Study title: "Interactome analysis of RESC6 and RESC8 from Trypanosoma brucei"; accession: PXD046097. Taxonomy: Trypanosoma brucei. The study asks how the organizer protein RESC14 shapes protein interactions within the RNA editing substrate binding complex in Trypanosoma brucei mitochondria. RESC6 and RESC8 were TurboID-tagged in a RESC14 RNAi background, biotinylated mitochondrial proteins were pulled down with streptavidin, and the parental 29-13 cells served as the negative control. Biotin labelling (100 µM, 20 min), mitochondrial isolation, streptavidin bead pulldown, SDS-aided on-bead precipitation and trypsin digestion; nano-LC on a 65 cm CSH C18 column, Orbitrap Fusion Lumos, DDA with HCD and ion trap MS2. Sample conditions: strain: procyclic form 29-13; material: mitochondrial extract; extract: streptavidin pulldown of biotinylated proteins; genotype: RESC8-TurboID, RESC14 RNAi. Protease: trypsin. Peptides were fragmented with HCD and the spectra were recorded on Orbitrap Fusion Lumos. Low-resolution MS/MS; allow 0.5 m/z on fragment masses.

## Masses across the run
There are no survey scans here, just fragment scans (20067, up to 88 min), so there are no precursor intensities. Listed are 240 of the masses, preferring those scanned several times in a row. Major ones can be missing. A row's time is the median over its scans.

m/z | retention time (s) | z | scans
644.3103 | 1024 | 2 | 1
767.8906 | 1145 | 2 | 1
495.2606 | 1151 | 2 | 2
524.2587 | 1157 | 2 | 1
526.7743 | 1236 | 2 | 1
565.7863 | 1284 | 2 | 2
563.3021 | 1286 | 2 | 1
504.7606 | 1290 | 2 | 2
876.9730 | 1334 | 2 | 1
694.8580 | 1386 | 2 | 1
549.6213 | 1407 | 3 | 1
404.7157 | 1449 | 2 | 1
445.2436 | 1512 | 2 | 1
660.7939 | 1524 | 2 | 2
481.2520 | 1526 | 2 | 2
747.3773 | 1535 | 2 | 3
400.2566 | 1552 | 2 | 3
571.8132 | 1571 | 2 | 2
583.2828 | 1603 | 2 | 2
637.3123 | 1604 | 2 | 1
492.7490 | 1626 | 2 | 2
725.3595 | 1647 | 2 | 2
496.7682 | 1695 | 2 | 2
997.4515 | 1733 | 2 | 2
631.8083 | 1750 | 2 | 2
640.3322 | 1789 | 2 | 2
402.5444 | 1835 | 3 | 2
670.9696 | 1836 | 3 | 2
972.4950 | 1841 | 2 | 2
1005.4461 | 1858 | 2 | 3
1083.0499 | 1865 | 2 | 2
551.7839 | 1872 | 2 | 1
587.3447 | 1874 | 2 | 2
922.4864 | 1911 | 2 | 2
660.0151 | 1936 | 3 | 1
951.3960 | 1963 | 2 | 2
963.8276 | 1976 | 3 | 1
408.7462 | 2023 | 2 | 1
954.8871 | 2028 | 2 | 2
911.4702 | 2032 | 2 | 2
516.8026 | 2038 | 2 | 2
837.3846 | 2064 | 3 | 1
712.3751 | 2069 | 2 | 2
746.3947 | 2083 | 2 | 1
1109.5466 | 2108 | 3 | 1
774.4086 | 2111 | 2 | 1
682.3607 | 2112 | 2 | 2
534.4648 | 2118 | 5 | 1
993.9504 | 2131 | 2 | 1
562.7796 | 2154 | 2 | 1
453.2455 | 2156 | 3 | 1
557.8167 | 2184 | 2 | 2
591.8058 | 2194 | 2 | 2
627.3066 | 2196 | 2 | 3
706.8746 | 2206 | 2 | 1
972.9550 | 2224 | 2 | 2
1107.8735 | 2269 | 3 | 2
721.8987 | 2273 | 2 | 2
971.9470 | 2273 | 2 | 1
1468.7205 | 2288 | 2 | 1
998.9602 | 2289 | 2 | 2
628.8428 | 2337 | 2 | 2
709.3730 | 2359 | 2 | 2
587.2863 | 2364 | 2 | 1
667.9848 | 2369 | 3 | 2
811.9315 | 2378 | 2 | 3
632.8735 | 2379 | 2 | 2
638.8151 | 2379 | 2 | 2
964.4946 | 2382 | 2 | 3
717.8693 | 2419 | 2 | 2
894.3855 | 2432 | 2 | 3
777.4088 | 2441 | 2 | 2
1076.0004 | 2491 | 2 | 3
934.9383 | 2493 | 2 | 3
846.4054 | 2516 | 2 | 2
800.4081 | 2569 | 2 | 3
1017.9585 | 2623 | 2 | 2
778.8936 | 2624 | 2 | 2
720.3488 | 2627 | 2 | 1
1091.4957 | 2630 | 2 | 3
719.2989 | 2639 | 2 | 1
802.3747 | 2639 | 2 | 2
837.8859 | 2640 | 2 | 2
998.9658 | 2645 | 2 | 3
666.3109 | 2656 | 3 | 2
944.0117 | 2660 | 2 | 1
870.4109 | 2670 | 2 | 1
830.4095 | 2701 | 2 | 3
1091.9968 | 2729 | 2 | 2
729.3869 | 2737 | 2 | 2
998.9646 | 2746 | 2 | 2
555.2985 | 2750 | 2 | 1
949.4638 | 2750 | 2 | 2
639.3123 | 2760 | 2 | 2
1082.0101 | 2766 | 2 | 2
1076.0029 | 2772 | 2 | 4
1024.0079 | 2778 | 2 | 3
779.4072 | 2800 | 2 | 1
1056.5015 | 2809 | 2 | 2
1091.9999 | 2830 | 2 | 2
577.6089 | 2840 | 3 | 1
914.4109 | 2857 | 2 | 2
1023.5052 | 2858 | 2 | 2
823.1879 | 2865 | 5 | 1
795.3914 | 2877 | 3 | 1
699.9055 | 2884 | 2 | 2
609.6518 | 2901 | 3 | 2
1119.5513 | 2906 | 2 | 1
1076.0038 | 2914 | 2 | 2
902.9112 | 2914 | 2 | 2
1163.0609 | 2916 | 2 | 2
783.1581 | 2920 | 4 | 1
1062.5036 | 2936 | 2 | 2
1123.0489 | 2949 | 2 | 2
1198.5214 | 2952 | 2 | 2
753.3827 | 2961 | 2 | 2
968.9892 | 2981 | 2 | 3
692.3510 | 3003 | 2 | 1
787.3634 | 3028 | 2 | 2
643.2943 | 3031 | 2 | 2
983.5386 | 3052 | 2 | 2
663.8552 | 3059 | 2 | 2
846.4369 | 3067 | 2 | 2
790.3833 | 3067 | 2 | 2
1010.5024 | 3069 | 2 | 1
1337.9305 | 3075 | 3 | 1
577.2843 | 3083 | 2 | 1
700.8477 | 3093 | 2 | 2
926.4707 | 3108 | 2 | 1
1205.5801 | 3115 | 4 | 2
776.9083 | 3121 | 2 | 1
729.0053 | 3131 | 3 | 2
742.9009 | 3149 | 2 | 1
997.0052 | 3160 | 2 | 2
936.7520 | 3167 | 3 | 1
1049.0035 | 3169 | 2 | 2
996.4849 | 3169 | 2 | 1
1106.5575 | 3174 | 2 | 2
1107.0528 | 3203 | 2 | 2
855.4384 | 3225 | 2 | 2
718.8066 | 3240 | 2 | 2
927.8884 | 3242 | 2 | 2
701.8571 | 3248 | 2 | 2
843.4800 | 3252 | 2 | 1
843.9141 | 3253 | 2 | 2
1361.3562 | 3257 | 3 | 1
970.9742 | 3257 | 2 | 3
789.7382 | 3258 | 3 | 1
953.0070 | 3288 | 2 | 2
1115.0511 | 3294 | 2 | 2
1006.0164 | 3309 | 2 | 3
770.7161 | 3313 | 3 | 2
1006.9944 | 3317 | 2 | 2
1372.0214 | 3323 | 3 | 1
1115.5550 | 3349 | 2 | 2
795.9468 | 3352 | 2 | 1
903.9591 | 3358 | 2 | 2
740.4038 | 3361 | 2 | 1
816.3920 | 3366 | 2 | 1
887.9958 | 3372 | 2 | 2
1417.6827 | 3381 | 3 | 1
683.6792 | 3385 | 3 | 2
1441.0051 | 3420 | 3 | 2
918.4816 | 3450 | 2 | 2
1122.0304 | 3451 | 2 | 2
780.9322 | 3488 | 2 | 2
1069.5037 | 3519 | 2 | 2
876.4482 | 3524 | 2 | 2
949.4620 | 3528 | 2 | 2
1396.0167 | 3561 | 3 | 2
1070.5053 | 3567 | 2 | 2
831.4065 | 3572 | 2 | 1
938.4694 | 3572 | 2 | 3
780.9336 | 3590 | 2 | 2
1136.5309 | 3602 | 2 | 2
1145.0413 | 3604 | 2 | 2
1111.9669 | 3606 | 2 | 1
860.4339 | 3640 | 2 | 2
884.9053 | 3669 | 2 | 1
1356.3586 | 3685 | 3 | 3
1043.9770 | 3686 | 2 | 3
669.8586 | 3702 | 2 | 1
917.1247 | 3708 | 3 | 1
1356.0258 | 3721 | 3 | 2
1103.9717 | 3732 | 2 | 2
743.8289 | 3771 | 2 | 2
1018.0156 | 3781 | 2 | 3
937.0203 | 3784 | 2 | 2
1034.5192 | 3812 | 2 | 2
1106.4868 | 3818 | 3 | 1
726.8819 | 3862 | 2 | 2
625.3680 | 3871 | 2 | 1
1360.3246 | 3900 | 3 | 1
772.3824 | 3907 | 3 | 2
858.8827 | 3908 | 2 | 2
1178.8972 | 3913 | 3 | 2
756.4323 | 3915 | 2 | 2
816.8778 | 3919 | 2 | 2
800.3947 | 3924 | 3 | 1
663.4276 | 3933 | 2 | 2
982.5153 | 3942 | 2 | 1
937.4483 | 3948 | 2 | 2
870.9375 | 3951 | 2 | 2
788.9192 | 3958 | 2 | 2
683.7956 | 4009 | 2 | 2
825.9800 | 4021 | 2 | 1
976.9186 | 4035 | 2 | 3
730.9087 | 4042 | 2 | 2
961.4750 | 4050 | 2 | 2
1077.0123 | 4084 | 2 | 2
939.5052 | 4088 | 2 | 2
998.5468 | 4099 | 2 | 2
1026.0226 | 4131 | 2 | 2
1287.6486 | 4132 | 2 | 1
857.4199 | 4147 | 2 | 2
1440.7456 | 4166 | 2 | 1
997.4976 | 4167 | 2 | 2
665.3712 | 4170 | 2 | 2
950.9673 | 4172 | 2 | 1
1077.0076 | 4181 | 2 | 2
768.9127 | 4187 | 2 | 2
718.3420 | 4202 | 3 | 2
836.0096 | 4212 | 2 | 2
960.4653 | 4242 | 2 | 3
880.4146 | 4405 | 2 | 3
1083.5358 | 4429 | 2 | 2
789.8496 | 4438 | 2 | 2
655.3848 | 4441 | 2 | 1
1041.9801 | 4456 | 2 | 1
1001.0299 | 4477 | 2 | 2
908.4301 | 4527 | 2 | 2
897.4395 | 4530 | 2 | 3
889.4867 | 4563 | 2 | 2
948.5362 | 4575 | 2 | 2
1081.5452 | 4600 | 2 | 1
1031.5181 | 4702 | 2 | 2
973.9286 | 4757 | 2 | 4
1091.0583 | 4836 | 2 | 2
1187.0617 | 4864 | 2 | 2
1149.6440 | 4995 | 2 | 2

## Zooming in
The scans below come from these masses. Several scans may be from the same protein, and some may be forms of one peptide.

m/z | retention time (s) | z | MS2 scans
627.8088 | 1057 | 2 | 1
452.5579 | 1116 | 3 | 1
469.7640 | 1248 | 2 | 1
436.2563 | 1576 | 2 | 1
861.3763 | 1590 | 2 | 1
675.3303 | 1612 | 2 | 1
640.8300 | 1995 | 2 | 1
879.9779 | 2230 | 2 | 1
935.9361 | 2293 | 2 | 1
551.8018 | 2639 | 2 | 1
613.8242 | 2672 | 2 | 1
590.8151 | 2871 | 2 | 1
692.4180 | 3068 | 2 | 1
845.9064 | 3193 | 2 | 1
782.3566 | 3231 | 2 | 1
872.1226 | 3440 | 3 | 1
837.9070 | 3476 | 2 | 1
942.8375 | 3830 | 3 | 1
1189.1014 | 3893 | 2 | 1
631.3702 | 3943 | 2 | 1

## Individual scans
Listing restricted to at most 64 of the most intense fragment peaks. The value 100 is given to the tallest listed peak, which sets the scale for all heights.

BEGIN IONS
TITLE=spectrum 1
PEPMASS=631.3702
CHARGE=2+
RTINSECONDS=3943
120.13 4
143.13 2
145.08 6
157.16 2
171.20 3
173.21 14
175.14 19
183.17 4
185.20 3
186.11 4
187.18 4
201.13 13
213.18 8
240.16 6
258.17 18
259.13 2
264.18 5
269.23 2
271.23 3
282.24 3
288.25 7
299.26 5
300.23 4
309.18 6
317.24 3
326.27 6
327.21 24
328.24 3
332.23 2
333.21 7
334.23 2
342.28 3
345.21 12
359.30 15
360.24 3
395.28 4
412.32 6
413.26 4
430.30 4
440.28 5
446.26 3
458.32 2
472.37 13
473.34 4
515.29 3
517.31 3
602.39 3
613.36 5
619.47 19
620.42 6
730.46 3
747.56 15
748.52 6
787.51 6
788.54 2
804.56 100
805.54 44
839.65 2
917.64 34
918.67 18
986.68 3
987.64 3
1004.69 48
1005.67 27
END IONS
Rank 1: SGLSLGQFIAIR
Probability: 0.99
From: fumarate reductase (NADH) (Tb05.28F8.460, Q57W38)
Identified fragments: 120.13 [F immonium]; 145.08 [b2]; 157.16 [y1-H2O]; 175.14 [y1]; 240.16 [b3-H2O]; 258.17 [b3]; 271.23 [y2-NH3]; 288.25 [y2]; 317.24 [a4]; 327.21 [b4-H2O]; 342.28 [y3-NH3]; 345.21 [b4]; 359.30 [y3]; 360.24 [y3 isotope]; 430.30 [a5]; 440.28 [b5-H2O]; 458.32 [b5]; 472.37 [y4]; 473.34 [y4 isotope]; 515.29 [b6]; 602.39 [y5-NH3]; 619.47 [y5]; 620.42 [y5 isotope]; 730.46 [y6-NH3]; 747.56 [y6]; 748.52 [y6 isotope]; 787.51 [y7-NH3]; 788.54 [y7-NH3 isotope]; 804.56 [y7]; 805.54 [y7 isotope]; 917.64 [y8]; 918.67 [y8 isotope]; 986.68 [y9-H2O]; 1004.69 [y9]; 1005.67 [y9 isotope]

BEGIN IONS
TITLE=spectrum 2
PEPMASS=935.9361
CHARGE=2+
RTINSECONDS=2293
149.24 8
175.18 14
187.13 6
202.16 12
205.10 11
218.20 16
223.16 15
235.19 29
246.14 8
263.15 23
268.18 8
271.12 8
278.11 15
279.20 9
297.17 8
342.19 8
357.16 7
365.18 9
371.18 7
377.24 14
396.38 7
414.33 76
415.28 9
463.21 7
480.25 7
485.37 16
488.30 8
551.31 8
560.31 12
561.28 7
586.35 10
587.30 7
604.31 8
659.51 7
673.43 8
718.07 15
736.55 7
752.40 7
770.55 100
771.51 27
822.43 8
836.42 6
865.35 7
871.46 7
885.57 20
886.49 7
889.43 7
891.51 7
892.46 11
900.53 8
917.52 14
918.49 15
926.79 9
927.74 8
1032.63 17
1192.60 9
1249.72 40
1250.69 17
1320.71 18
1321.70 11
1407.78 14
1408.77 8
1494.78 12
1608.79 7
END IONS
Rank 1: VYNSSAGC[+57.0215]FDPSTAPVAK
Probability: 0.99
From: fumarate reductase (NADH) (Tb05.28F8.460, Q57W38)
Identified fragments: 218.20 [y2]; 235.19 [a2]; 263.15 [b2]; 377.24 [b3]; 396.38 [y4-H2O]; 414.33 [y4]; 415.28 [y4 isotope]; 485.37 [y5]; 551.31 [b5]; 586.35 [y6]; 604.31 [b6-H2O]; 673.43 [y7]; 752.40 [y8-H2O]; 770.55 [y8]; 771.51 [y8 isotope]; 822.43 [b8-NH3]; 885.57 [y9]; 1032.63 [y10]; 1192.60 [y11]; 1249.72 [y12]; 1250.69 [y12 isotope]; 1320.71 [y13]; 1321.70 [y13 isotope]; 1407.78 [y14]; 1408.77 [y14 isotope]; 1494.78 [y15]; 1608.79 [y16]

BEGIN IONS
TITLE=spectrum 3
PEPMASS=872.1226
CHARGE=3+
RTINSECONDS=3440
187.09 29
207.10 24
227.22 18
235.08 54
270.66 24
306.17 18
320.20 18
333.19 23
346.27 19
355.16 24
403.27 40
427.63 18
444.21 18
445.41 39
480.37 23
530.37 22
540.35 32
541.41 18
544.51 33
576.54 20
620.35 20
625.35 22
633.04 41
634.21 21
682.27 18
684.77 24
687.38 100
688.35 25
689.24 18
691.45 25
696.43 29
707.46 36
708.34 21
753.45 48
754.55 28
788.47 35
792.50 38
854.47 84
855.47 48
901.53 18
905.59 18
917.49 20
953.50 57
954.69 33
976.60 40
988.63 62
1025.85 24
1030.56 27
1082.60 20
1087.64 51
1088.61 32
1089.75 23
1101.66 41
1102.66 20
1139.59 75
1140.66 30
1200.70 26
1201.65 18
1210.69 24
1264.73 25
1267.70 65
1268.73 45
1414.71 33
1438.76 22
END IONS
Rank 1: APLSHSNPILGLFGAGEVTGGVHGGNR
Probability: 0.99
From: fumarate reductase (NADH) (Tb05.28F8.460, Q57W38)
Identified fragments: 270.66 [y5++]; 320.20 [y6++]; 346.27 [y3]; 403.27 [y4]; 540.35 [y5]; 544.51 [b11++]; 625.35 [y14-H2O++]; 696.43 [y7]; 707.46 [b7]; 708.34 [b7 isotope]; 753.45 [y8]; 754.55 [y8 isotope]; 854.47 [y9]; 855.47 [y9 isotope]; 917.49 [b9]; 953.50 [y10]; 988.63 [b21++]; 1030.56 [b10]; 1082.60 [y11]; 1087.64 [b11]; 1088.61 [b11 isotope]; 1139.59 [y12]; 1140.66 [y12 isotope]; 1200.70 [b12]; 1201.65 [b12 isotope]; 1210.69 [y13]; 1267.70 [y14]; 1268.73 [y14 isotope]; 1414.71 [y15]

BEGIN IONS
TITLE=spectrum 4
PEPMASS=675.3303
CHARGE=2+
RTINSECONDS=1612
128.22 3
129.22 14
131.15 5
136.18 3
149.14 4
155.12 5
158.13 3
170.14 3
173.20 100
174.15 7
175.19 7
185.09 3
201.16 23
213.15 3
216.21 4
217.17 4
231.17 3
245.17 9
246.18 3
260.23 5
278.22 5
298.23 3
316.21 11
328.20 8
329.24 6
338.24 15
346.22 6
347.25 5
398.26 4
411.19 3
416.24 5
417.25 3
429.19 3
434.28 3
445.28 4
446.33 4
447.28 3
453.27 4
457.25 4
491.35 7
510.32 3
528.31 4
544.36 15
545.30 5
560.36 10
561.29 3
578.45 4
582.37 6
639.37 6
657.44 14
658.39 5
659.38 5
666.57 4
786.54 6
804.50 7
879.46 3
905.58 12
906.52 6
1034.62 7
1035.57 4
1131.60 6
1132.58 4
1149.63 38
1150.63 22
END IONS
Rank 1: TVDETEPSGSSKI
Probability: 0.99
From: fumarate reductase (NADH) (Tb05.28F8.460, Q57W38)
Identified fragments: 173.20 [a2]; 201.16 [b2]; 260.23 [y2]; 298.23 [b3-H2O]; 316.21 [b3]; 338.24 [y7++]; 416.24 [y4-H2O]; 434.28 [y4]; 445.28 [b4]; 453.27 [y9++]; 491.35 [y5]; 528.31 [b5-H2O]; 560.36 [y6-H2O]; 578.45 [y6]; 657.44 [y7-H2O or b6-H2O]; 786.54 [y8-H2O]; 804.50 [y8]; 905.58 [y9]; 906.52 [y9 isotope]; 1034.62 [y10]; 1035.57 [y10 isotope]; 1131.60 [y11-H2O]; 1149.63 [y11]; 1150.63 [y11 isotope]

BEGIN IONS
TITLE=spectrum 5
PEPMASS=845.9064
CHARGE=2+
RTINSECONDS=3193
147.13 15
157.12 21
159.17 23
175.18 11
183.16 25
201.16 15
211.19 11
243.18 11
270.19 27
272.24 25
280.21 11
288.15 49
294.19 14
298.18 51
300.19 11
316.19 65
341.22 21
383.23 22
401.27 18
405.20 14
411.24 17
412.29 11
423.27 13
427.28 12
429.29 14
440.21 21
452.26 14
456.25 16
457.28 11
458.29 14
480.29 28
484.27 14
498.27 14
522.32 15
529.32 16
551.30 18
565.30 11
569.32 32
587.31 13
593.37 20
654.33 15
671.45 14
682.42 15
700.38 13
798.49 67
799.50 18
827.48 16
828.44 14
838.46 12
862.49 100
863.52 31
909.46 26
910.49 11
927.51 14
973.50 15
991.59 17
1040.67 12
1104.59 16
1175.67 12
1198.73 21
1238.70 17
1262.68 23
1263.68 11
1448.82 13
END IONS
Rank 1: EWISALEPGDAVEM[+15.9949]K
Probability: 0.99
From: fumarate reductase (NADH) (Tb05.28F8.460, Q57W38)
Identified fragments: 147.13 [y1]; 159.17 [W immonium]; 288.15 [a2]; 294.19 [y2]; 298.18 [b2-H2O]; 316.19 [b2]; 383.23 [y7++]; 401.27 [a3]; 405.20 [y3-H2O]; 411.24 [b3-H2O]; 423.27 [y3]; 429.29 [b3]; 498.27 [b4-H2O]; 522.32 [y4]; 569.32 [b5-H2O]; 587.31 [b5]; 593.37 [y5]; 682.42 [b6-H2O]; 700.38 [b6]; 862.49 [y8]; 863.52 [y8 isotope]; 973.50 [y9-H2O]; 991.59 [y9]; 1104.59 [y10]; 1175.67 [y11]; 1262.68 [y12]; 1263.68 [y12 isotope]

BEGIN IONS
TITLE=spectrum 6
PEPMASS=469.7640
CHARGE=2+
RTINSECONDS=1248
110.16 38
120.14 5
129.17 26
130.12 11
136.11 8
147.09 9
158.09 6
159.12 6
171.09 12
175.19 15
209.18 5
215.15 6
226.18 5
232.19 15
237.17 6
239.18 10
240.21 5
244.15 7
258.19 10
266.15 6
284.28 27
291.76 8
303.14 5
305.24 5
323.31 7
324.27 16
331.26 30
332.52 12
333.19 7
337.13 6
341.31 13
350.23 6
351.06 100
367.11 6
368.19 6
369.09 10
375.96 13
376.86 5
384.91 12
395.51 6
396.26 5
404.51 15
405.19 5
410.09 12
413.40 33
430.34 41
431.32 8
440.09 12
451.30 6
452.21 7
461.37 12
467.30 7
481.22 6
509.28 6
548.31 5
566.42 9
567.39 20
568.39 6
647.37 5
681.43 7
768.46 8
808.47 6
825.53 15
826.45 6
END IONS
Rank 1: LGSNHVVGR
Probability: 0.99
From: Right handed beta helix domain-containing protein (Tb03.27C5.540, Q57ZK8)
Identified fragments: 110.16 [H immonium]; 158.09 [y1-NH3]; 171.09 [b2]; 175.19 [y1]; 215.15 [y2-NH3]; 232.19 [y2]; 258.19 [b3]; 284.28 [y5++]; 331.26 [y3]; 341.31 [y6++]; 384.91 [y7++]; 413.40 [y8++]; 430.34 [y4]; 431.32 [y4 isotope]; 509.28 [b5]; 567.39 [y5]; 568.39 [y5 isotope]; 681.43 [y6]; 768.46 [y7]; 808.47 [y8-NH3]; 825.53 [y8]; 826.45 [y8 isotope]

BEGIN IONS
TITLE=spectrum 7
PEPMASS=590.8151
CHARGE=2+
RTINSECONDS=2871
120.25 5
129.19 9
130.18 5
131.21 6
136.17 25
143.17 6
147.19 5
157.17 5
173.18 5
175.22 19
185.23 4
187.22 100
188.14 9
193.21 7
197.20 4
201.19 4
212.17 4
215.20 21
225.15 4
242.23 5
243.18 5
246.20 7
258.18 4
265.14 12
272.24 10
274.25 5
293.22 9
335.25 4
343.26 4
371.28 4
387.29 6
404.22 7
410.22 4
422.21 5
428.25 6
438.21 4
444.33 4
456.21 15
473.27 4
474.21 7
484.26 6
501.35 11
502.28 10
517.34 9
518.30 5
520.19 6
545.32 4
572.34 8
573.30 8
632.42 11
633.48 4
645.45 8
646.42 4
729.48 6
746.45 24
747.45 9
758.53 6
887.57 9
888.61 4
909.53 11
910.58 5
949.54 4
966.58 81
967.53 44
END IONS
Rank 1: TLGYNMNLVR
Probability: 0.99
From: fumarate reductase (NADH) (Tb05.28F8.460, Q57W38)
Identified fragments: 136.17 [Y immonium]; 157.17 [y1-H2O]; 175.22 [y1]; 187.22 [a2]; 197.20 [b2-H2O]; 215.20 [b2]; 272.24 [b3]; 274.25 [y2]; 387.29 [y3]; 501.35 [y4]; 632.42 [y5]; 633.48 [y5 isotope]; 729.48 [y6-NH3]; 746.45 [y6]; 747.45 [y6 isotope]; 909.53 [y7]; 910.58 [y7 isotope]; 949.54 [y8-NH3]; 966.58 [y8]; 967.53 [y8 isotope]

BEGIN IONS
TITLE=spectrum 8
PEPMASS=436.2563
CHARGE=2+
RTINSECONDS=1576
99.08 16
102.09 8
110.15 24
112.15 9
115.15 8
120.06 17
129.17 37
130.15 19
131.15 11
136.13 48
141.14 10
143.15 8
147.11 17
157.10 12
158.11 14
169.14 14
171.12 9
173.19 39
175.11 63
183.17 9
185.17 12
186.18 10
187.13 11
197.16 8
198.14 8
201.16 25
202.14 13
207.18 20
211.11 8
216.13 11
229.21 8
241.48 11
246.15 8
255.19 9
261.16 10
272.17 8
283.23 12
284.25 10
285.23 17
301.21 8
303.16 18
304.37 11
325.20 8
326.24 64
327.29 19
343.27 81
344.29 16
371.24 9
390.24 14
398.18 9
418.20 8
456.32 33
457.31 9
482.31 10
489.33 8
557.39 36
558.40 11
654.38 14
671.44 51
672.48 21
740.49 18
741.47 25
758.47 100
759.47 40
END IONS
Rank 1: ISNTLPAR
Probability: 0.99
From: fumarate reductase (NADH) (Tb05.28F8.460, Q57W38)
Identified fragments: 157.10 [y1-H2O]; 158.11 [y1-NH3]; 173.19 [a2]; 175.11 [y1]; 183.17 [b2-H2O]; 201.16 [b2]; 229.21 [y2-NH3]; 246.15 [y2]; 325.20 [y3-H2O]; 326.24 [y3-NH3]; 343.27 [y3]; 456.32 [y4]; 457.31 [y4 isotope]; 557.39 [y5]; 558.40 [y5 isotope]; 654.38 [y6-NH3]; 671.44 [y6]; 672.48 [y6 isotope]; 740.49 [y7-H2O]; 741.47 [y7-NH3]; 758.47 [y7]; 759.47 [y7 isotope]

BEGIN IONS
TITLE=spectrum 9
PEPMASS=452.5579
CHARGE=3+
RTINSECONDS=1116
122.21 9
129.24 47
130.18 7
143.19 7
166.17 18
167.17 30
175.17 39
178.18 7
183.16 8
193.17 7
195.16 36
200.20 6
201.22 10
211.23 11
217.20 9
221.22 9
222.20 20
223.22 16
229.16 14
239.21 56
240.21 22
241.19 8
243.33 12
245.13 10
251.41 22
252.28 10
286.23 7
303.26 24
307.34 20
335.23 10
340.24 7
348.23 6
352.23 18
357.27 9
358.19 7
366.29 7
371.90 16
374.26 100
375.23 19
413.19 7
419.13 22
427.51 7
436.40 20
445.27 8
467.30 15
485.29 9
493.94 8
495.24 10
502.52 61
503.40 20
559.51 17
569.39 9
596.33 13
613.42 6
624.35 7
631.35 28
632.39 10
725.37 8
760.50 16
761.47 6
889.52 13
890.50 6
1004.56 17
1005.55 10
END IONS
Rank 1: THLDEEEKAQR
Probability: 0.99
From: Nodulin-like domain-containing protein (Tb07.10C21.20, Q582K8)
Identified fragments: 175.17 [y1]; 211.23 [a2]; 221.22 [b2-H2O]; 239.21 [b2]; 286.23 [y2-NH3]; 303.26 [y2]; 352.23 [b3]; 357.27 [y3-NH3]; 371.90 [y6-H2O++]; 374.26 [y3]; 375.23 [y3 isotope]; 436.40 [y7-H2O++]; 445.27 [y7++]; 467.30 [b4]; 493.94 [y8-H2O++]; 502.52 [y4]; 503.40 [y4 isotope]; 559.51 [y9++]; 596.33 [b5]; 613.42 [y5-H2O]; 631.35 [y5]; 632.39 [y5 isotope]; 725.37 [b6]; 760.50 [y6]; 761.47 [y6 isotope]; 889.52 [y7]; 890.50 [y7 isotope]; 1004.56 [y8]; 1005.55 [y8 isotope]

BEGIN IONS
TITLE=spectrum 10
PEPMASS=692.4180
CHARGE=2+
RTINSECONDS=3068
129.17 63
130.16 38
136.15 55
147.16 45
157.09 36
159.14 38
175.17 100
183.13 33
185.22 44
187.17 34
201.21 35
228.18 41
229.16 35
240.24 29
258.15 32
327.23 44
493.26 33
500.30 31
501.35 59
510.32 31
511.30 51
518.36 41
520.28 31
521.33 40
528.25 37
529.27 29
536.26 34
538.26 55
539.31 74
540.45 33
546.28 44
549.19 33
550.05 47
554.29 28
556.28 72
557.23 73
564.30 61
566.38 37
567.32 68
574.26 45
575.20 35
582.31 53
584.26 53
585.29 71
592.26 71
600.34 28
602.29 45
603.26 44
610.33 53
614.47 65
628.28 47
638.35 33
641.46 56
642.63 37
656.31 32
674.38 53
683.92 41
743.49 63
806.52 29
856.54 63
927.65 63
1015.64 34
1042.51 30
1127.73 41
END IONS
Rank 1: VLRFNLPGALQR
Probability: 0.60
Could also be: none of these (0.40)
From: fumarate reductase (NADH) (Tb05.28F8.460, Q57W38), if the peptide is right
Identified fragments: 175.17 [y1]; 185.22 [a2]; 641.46 [y6]; 743.49 [b6]; 1015.64 [y9]

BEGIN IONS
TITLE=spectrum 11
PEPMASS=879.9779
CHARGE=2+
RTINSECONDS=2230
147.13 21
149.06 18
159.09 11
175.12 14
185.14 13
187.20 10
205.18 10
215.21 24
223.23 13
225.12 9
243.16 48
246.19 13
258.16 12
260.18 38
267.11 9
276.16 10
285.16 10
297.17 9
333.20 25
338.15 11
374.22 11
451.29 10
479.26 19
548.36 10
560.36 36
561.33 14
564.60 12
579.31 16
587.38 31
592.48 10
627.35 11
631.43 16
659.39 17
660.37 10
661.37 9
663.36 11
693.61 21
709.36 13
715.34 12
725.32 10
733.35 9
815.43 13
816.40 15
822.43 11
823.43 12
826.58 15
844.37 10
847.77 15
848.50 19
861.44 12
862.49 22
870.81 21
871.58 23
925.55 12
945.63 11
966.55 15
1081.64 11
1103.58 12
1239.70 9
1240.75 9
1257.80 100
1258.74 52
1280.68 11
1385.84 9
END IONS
Rank 1: ELMKPSQSNIAQVSVK
Probability: 0.99
From: fumarate reductase (NADH) (Tb05.28F8.460, Q57W38)
Identified fragments: 147.13 [y1]; 215.21 [a2]; 225.12 [b2-H2O]; 243.16 [b2]; 246.19 [y2]; 333.20 [y3]; 374.22 [b3]; 451.29 [b8++]; 560.36 [y5]; 561.33 [y5 isotope]; 631.43 [y6]; 693.61 [y13++]; 815.43 [y15++]; 945.63 [y9]; 1239.70 [y12-H2O]; 1240.75 [y12-H2O isotope]; 1257.80 [y12]; 1258.74 [y12 isotope]; 1385.84 [y13]

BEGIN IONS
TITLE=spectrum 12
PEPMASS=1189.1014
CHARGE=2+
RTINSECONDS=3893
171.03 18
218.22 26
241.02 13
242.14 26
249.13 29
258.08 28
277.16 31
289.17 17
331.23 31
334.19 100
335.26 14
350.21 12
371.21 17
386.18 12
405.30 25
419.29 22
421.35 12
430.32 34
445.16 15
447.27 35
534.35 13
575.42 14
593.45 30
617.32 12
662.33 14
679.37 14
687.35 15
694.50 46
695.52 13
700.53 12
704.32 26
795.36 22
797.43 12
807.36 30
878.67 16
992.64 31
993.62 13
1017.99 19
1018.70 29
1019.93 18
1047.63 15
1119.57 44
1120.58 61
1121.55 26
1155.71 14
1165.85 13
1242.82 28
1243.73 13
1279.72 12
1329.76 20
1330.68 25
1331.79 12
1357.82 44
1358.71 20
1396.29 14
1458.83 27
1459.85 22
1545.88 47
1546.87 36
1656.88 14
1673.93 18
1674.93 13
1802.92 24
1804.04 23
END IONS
Rank 1: AVYLQEQSTDSYNALTYVLAK
Probability: 0.99
From: ABC transporter, putative (Tb09.160.4600, Q38EU8)
Identified fragments: 171.03 [b2]; 218.22 [y2]; 331.23 [y3]; 334.19 [b3]; 419.29 [a4]; 430.32 [y4]; 447.27 [b4]; 575.42 [b5]; 593.45 [y5]; 679.37 [y12++]; 687.35 [b6-NH3]; 694.50 [y6]; 695.52 [y6 isotope]; 704.32 [b6]; 807.36 [y7]; 878.67 [y8]; 992.64 [y9]; 993.62 [y9 isotope]; 1155.71 [y10]; 1242.82 [y11]; 1243.73 [y11 isotope]; 1357.82 [y12]; 1358.71 [y12 isotope]; 1458.83 [y13]; 1459.85 [y13 isotope]; 1545.88 [y14]; 1546.87 [y14 isotope]; 1656.88 [y15-NH3]; 1673.93 [y15]; 1674.93 [y15 isotope]; 1802.92 [y16]; 1804.04 [y16 isotope]

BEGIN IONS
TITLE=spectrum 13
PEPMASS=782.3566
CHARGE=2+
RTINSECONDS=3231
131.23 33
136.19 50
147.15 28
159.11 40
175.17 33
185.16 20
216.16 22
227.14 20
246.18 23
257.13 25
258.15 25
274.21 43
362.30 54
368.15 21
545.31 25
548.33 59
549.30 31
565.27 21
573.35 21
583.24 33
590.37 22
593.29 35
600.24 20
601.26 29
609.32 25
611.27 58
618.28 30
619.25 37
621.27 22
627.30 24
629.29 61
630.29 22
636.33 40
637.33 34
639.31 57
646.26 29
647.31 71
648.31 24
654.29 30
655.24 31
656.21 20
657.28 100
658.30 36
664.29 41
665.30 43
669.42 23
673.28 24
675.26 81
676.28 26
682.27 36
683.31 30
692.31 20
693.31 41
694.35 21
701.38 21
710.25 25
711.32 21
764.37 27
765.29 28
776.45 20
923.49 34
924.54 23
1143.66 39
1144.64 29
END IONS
Rank 1: LC[+57.0215]M[+15.9949]GYFEVWSQK
Probability: 0.99
From: a variant or close relative of Nodulin-like domain-containing protein (Tb07.10C21.20, Q582K8)
Identified fragments: 136.19 [Y immonium]; 147.15 [y1]; 159.11 [W immonium]; 246.18 [a2]; 257.13 [y2-H2O or b2-NH3]; 274.21 [b2]; 362.30 [y3]; 548.33 [y4]; 647.31 [y5]; 648.31 [y5 isotope]; 776.45 [y6]; 923.49 [y7]; 924.54 [y7 isotope]; 1143.66 [y9]; 1144.64 [y9 isotope]

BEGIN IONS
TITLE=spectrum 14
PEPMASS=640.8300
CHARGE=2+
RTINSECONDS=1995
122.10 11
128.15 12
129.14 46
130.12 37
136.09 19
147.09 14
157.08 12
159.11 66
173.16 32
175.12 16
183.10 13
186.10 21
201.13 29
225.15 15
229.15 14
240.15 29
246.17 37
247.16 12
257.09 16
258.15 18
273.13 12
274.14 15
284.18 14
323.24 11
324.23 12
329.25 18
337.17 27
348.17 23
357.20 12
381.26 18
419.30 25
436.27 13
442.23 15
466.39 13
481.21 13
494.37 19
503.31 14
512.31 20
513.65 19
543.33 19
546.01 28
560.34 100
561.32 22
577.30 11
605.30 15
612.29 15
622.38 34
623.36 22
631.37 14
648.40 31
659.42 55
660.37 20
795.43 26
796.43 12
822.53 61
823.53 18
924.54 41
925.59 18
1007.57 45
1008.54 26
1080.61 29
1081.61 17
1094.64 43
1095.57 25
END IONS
Rank 1: VTGVEFTQAGSGK
Probability: 0.99
From: fumarate reductase (NADH) (Tb05.28F8.460, Q57W38)
Identified fragments: 129.14 [y1-H2O]; 147.09 [y1]; 173.16 [a2]; 183.10 [b2-H2O]; 186.10 [y2-H2O]; 201.13 [b2]; 240.15 [b3-H2O]; 258.15 [b3]; 274.14 [y6++ or y3-NH3]; 329.25 [a4]; 348.17 [y4]; 357.20 [b4]; 419.30 [y5]; 512.31 [y10++]; 631.37 [y7-NH3]; 648.40 [y7]; 795.43 [y8]; 796.43 [y8 isotope]; 924.54 [y9]; 925.59 [y9 isotope]; 1080.61 [y11]; 1081.61 [y11 isotope]

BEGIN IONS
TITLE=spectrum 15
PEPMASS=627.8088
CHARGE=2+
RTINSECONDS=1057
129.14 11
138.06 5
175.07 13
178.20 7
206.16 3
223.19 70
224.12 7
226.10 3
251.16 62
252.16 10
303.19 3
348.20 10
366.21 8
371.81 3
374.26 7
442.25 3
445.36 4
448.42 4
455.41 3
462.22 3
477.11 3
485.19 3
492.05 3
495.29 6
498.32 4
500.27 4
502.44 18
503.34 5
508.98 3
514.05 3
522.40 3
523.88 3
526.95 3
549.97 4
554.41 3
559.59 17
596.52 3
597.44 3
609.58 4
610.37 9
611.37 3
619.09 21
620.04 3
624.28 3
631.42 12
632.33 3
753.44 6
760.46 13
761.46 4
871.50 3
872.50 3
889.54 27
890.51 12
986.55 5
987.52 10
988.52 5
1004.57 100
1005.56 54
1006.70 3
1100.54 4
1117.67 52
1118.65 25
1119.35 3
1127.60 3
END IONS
Against scan 9, the neutral mass is about 101.05 Da lighter. Shared peaks include scan 9's y3, y4, y5, y6, y7, y7++, y8 and y9++. Shifted by that mass: scan 9's b3 to 251.16 (b2 here), b4 to 366.21 (b3 here), b5 to 495.29 (b4 here), b6 to 624.28 (b5 here).
Rank 1: HLDEEEKAQR
Probability: 0.99
From: Nodulin-like domain-containing protein (Tb07.10C21.20, Q582K8)
Identified fragments: 175.07 [y1]; 223.19 [a2]; 251.16 [b2]; 303.19 [y2]; 348.20 [b3-H2O]; 366.21 [b3]; 374.26 [y3]; 445.36 [y7++]; 495.29 [b4]; 502.44 [y4]; 503.34 [y4 isotope]; 559.59 [y9++]; 619.09 [parent-H2O++]; 624.28 [b5]; 631.42 [y5]; 632.33 [y5 isotope]; 753.44 [b6]; 760.46 [y6]; 761.46 [y6 isotope]; 871.50 [y7-H2O]; 872.50 [y7-NH3]; 889.54 [y7]; 890.51 [y7 isotope]; 986.55 [y8-H2O]; 987.52 [y8-NH3]; 988.52 [y8-NH3 isotope]; 1004.57 [y8]; 1005.56 [y8 isotope]; 1100.54 [y9-NH3]; 1117.67 [y9]; 1118.65 [y9 isotope]

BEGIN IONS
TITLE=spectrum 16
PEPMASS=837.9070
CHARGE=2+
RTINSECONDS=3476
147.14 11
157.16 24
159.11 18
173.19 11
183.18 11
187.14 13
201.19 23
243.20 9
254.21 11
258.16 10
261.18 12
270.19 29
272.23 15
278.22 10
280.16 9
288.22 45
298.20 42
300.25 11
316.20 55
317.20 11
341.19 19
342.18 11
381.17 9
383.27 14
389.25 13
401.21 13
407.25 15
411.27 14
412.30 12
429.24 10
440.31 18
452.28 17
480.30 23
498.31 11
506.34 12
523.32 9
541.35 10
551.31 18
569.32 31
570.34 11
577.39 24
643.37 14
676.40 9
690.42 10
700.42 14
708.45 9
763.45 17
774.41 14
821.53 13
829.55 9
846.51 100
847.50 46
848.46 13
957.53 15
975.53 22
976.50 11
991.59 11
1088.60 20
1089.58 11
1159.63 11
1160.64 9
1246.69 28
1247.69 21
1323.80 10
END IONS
Relative to scan 5, the neutral mass is about 16.00 Da lighter. Shared peaks include scan 5's b2, b3, b6 and y1. Moved by the same mass: scan 5's y2 to 278.22, y3 to 407.25, y4 to 506.34, y5 to 577.39, y8 to 846.51.
Rank 1: EWISALEPGDAVEMK
Probability: 0.99
From: fumarate reductase (NADH) (Tb05.28F8.460, Q57W38)
Identified fragments: 147.14 [y1]; 159.11 [W immonium]; 261.18 [y2-NH3]; 278.22 [y2]; 288.22 [a2]; 298.20 [b2-H2O]; 316.20 [b2]; 389.25 [y3-H2O]; 401.21 [a3]; 407.25 [y3]; 411.27 [b3-H2O]; 429.24 [b3]; 498.31 [b4-H2O]; 506.34 [y4]; 569.32 [b5-H2O]; 570.34 [b5-H2O isotope]; 577.39 [y5]; 700.42 [b6]; 846.51 [y8]; 847.50 [y8 isotope]; 957.53 [y9-H2O]; 975.53 [y9]; 976.50 [y9 isotope]; 1088.60 [y10]; 1089.58 [y10 isotope]; 1159.63 [y11]; 1160.64 [y11 isotope]; 1246.69 [y12]; 1247.69 [y12 isotope]

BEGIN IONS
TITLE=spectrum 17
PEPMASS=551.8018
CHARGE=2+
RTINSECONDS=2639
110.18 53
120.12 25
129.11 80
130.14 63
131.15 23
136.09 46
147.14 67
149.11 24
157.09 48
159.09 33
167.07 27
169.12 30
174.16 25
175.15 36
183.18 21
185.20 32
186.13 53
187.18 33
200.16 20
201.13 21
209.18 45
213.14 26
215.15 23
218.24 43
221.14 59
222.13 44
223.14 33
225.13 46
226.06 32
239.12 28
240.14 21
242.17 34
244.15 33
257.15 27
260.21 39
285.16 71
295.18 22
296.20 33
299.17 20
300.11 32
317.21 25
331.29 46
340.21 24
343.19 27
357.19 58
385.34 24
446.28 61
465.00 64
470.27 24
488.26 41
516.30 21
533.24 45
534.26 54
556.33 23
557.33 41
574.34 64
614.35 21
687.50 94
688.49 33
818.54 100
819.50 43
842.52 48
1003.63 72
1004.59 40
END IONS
Rank 1: VGQMLQDLAK
Probability: 0.99
From: ABC transporter, putative (Tb09.160.4600, Q38EU8)
Identified fragments: 129.11 [a2]; 147.14 [y1]; 157.09 [b2]; 200.16 [y2-H2O]; 201.13 [y2-NH3]; 218.24 [y2]; 257.15 [a3]; 285.16 [b3]; 331.29 [y3]; 446.28 [y4]; 556.33 [y5-H2O]; 574.34 [y5]; 687.50 [y6]; 688.49 [y6 isotope]; 818.54 [y7]; 819.50 [y7 isotope]; 1003.63 [y9]; 1004.59 [y9 isotope]

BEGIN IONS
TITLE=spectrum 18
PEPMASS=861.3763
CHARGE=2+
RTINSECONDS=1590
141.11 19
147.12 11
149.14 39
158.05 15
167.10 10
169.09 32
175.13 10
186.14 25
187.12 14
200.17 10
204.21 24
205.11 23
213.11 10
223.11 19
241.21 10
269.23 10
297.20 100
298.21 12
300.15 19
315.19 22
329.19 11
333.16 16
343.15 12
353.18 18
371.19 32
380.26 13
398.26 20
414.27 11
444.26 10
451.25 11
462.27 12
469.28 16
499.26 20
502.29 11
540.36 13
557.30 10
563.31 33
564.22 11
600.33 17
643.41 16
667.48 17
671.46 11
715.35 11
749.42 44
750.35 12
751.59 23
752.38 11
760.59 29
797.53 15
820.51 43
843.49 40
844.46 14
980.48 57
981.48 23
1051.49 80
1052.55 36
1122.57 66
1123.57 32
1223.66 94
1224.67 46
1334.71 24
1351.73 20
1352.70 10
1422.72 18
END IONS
Rank 1: SDPAQTAAC[+57.0215]AGETEEGK
Probability: 0.99
From: ABC transporter, putative (Tb09.160.4600, Q38EU8)
Identified fragments: 147.12 [y1]; 175.13 [a2]; 186.14 [y2-H2O or b2-NH3]; 204.21 [y2]; 300.15 [b3]; 315.19 [y3-H2O]; 333.16 [y3]; 343.15 [a4]; 353.18 [b4-H2O]; 371.19 [b4]; 444.26 [y4-H2O]; 462.27 [y4]; 499.26 [b5]; 563.31 [y5]; 564.22 [y5 isotope]; 600.33 [b6]; 643.41 [a7]; 667.48 [y13-H2O++]; 671.46 [b7]; 749.42 [y7]; 750.35 [y7 isotope]; 751.59 [y15-H2O++]; 760.59 [y15++]; 820.51 [y8]; 980.48 [y9]; 981.48 [y9 isotope]; 1051.49 [y10]; 1052.55 [y10 isotope]; 1122.57 [y11]; 1123.57 [y11 isotope]; 1223.66 [y12]; 1224.67 [y12 isotope]; 1351.73 [y13]; 1352.70 [y13 isotope]; 1422.72 [y14]

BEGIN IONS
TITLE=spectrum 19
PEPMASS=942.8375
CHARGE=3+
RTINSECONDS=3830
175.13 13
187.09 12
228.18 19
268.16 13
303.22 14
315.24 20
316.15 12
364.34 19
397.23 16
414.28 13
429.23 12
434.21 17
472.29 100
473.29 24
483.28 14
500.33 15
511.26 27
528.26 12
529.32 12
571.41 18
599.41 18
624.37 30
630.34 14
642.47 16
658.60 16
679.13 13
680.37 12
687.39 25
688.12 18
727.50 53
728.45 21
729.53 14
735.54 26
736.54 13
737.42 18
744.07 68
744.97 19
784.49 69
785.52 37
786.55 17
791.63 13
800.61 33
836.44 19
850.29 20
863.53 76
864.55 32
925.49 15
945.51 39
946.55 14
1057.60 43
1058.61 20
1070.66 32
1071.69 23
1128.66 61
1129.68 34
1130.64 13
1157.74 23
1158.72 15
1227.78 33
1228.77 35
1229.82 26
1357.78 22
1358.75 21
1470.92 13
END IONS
Rank 1: GILTNHVQPPSDNLLVAIC[+57.0215]GPPVMQR
Probability: 0.99
From: fumarate reductase (NADH) (Tb05.28F8.460, Q57W38)
Identified fragments: 175.13 [y1]; 303.22 [y2]; 364.34 [y6++]; 434.21 [y3]; 630.34 [y5]; 687.39 [b13++]; 727.50 [y6]; 728.45 [y6 isotope]; 735.54 [b7]; 736.54 [b7 isotope]; 744.07 [b14++]; 784.49 [y7]; 785.52 [y7 isotope]; 791.63 [b15-H2O++]; 800.61 [b15++]; 850.29 [b16++]; 863.53 [b8]; 864.55 [b8 isotope]; 1057.60 [y9]; 1058.61 [y9 isotope]; 1128.66 [y10]; 1129.68 [y10 isotope]; 1227.78 [y11]

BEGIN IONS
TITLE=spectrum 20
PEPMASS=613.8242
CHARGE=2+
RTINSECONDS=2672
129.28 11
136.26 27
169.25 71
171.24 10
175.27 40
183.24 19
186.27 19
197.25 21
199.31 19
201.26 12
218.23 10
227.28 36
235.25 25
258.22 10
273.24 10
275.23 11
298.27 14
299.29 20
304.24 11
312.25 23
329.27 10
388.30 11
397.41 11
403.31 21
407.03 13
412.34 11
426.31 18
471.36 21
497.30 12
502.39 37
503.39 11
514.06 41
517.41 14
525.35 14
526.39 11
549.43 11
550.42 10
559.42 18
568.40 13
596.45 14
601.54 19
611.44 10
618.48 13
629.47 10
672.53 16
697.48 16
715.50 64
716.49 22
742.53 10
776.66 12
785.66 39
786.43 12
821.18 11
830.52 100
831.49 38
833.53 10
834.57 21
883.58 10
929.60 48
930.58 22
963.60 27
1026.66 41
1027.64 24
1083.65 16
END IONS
Rank 1: [+42.0106]-SAPVDNVVVER
Probability: 0.99
From: Nodulin-like domain-containing protein (Tb07.10C21.20, Q582K8)
Identified fragments: 175.27 [y1]; 183.24 [b2-H2O]; 201.26 [b2]; 298.27 [b3]; 304.24 [y2]; 397.41 [b4]; 403.31 [y3]; 502.39 [y4]; 503.39 [y4 isotope]; 514.06 [y9++]; 549.43 [y10++]; 601.54 [y5]; 697.48 [y6-H2O or a7]; 715.50 [y6]; 716.49 [y6 isotope]; 830.52 [y7]; 831.49 [y7 isotope]; 929.60 [y8]; 930.58 [y8 isotope]; 1026.66 [y9]; 1027.64 [y9 isotope]

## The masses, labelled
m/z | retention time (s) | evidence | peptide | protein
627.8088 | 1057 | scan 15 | HLDEEEKAQR | Tb07.10C21.20
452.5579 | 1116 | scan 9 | THLDEEEKAQR | Tb07.10C21.20
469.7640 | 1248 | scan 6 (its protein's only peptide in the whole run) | LGSNHVVGR | Tb03.27C5.540 (rests on one peptide)
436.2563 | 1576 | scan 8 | ISNTLPAR | Tb05.28F8.460
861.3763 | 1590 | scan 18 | SDPAQTAAC[+57.0215]AGETEEGK | ABC transporter, putative (Q38EU8)
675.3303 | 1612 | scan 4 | TVDETEPSGSSKI | Tb05.28F8.460
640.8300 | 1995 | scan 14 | VTGVEFTQAGSGK | Tb05.28F8.460
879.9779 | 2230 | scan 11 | ELMKPSQSNIAQVSVK | Tb05.28F8.460
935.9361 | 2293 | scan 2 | VYNSSAGC[+57.0215]FDPSTAPVAK | Tb05.28F8.460
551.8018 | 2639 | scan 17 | VGQMLQDLAK | ABC transporter, putative (Q38EU8)
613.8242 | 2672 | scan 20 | [+42.0106]-SAPVDNVVVER | Tb07.10C21.20
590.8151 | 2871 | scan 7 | TLGYNMNLVR | Tb05.28F8.460
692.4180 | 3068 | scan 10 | VLRFNLPGALQR (uncertain) | Tb05.28F8.460, if the peptide is right
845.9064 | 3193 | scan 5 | EWISALEPGDAVEM[+15.9949]K | Tb05.28F8.460
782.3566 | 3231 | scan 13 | LC[+57.0215]M[+15.9949]GYFEVWSQK | a variant or close relative of Tb07.10C21.20
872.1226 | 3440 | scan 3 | APLSHSNPILGLFGAGEVTGGVHGGNR | Tb05.28F8.460
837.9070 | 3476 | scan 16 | EWISALEPGDAVEMK | Tb05.28F8.460
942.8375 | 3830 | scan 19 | GILTNHVQPPSDNLLVAIC[+57.0215]GPPVMQR | Tb05.28F8.460
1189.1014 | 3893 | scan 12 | AVYLQEQSTDSYNALTYVLAK | ABC transporter, putative (Q38EU8)
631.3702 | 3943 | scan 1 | SGLSLGQFIAIR | Tb05.28F8.460

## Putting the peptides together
- Scans 1, 2, 3, 4, 5, 7, 8, 11, 14, 16 and 19: 10 peptides of fumarate reductase (NADH) (Tb05.28F8.460, Q57W38). These scans cover residues 122-139, 293-308, 376-383, 561-573, 822-848, 916-927, 964-978, 1087-1112 and 1120-1142 of its 1142 residues. Scan 10 may belong here too.
- Scans 9, 13, 15 and 20: 4 peptides of Nodulin-like domain-containing protein (Tb07.10C21.20, Q582K8) or of its close relatives.
- Scans 12, 17 and 18: 3 peptides of ABC transporter, putative (Tb09.160.4600, Q38EU8). These scans cover residues 212-221, 422-442 and 630-646 of its 646 residues.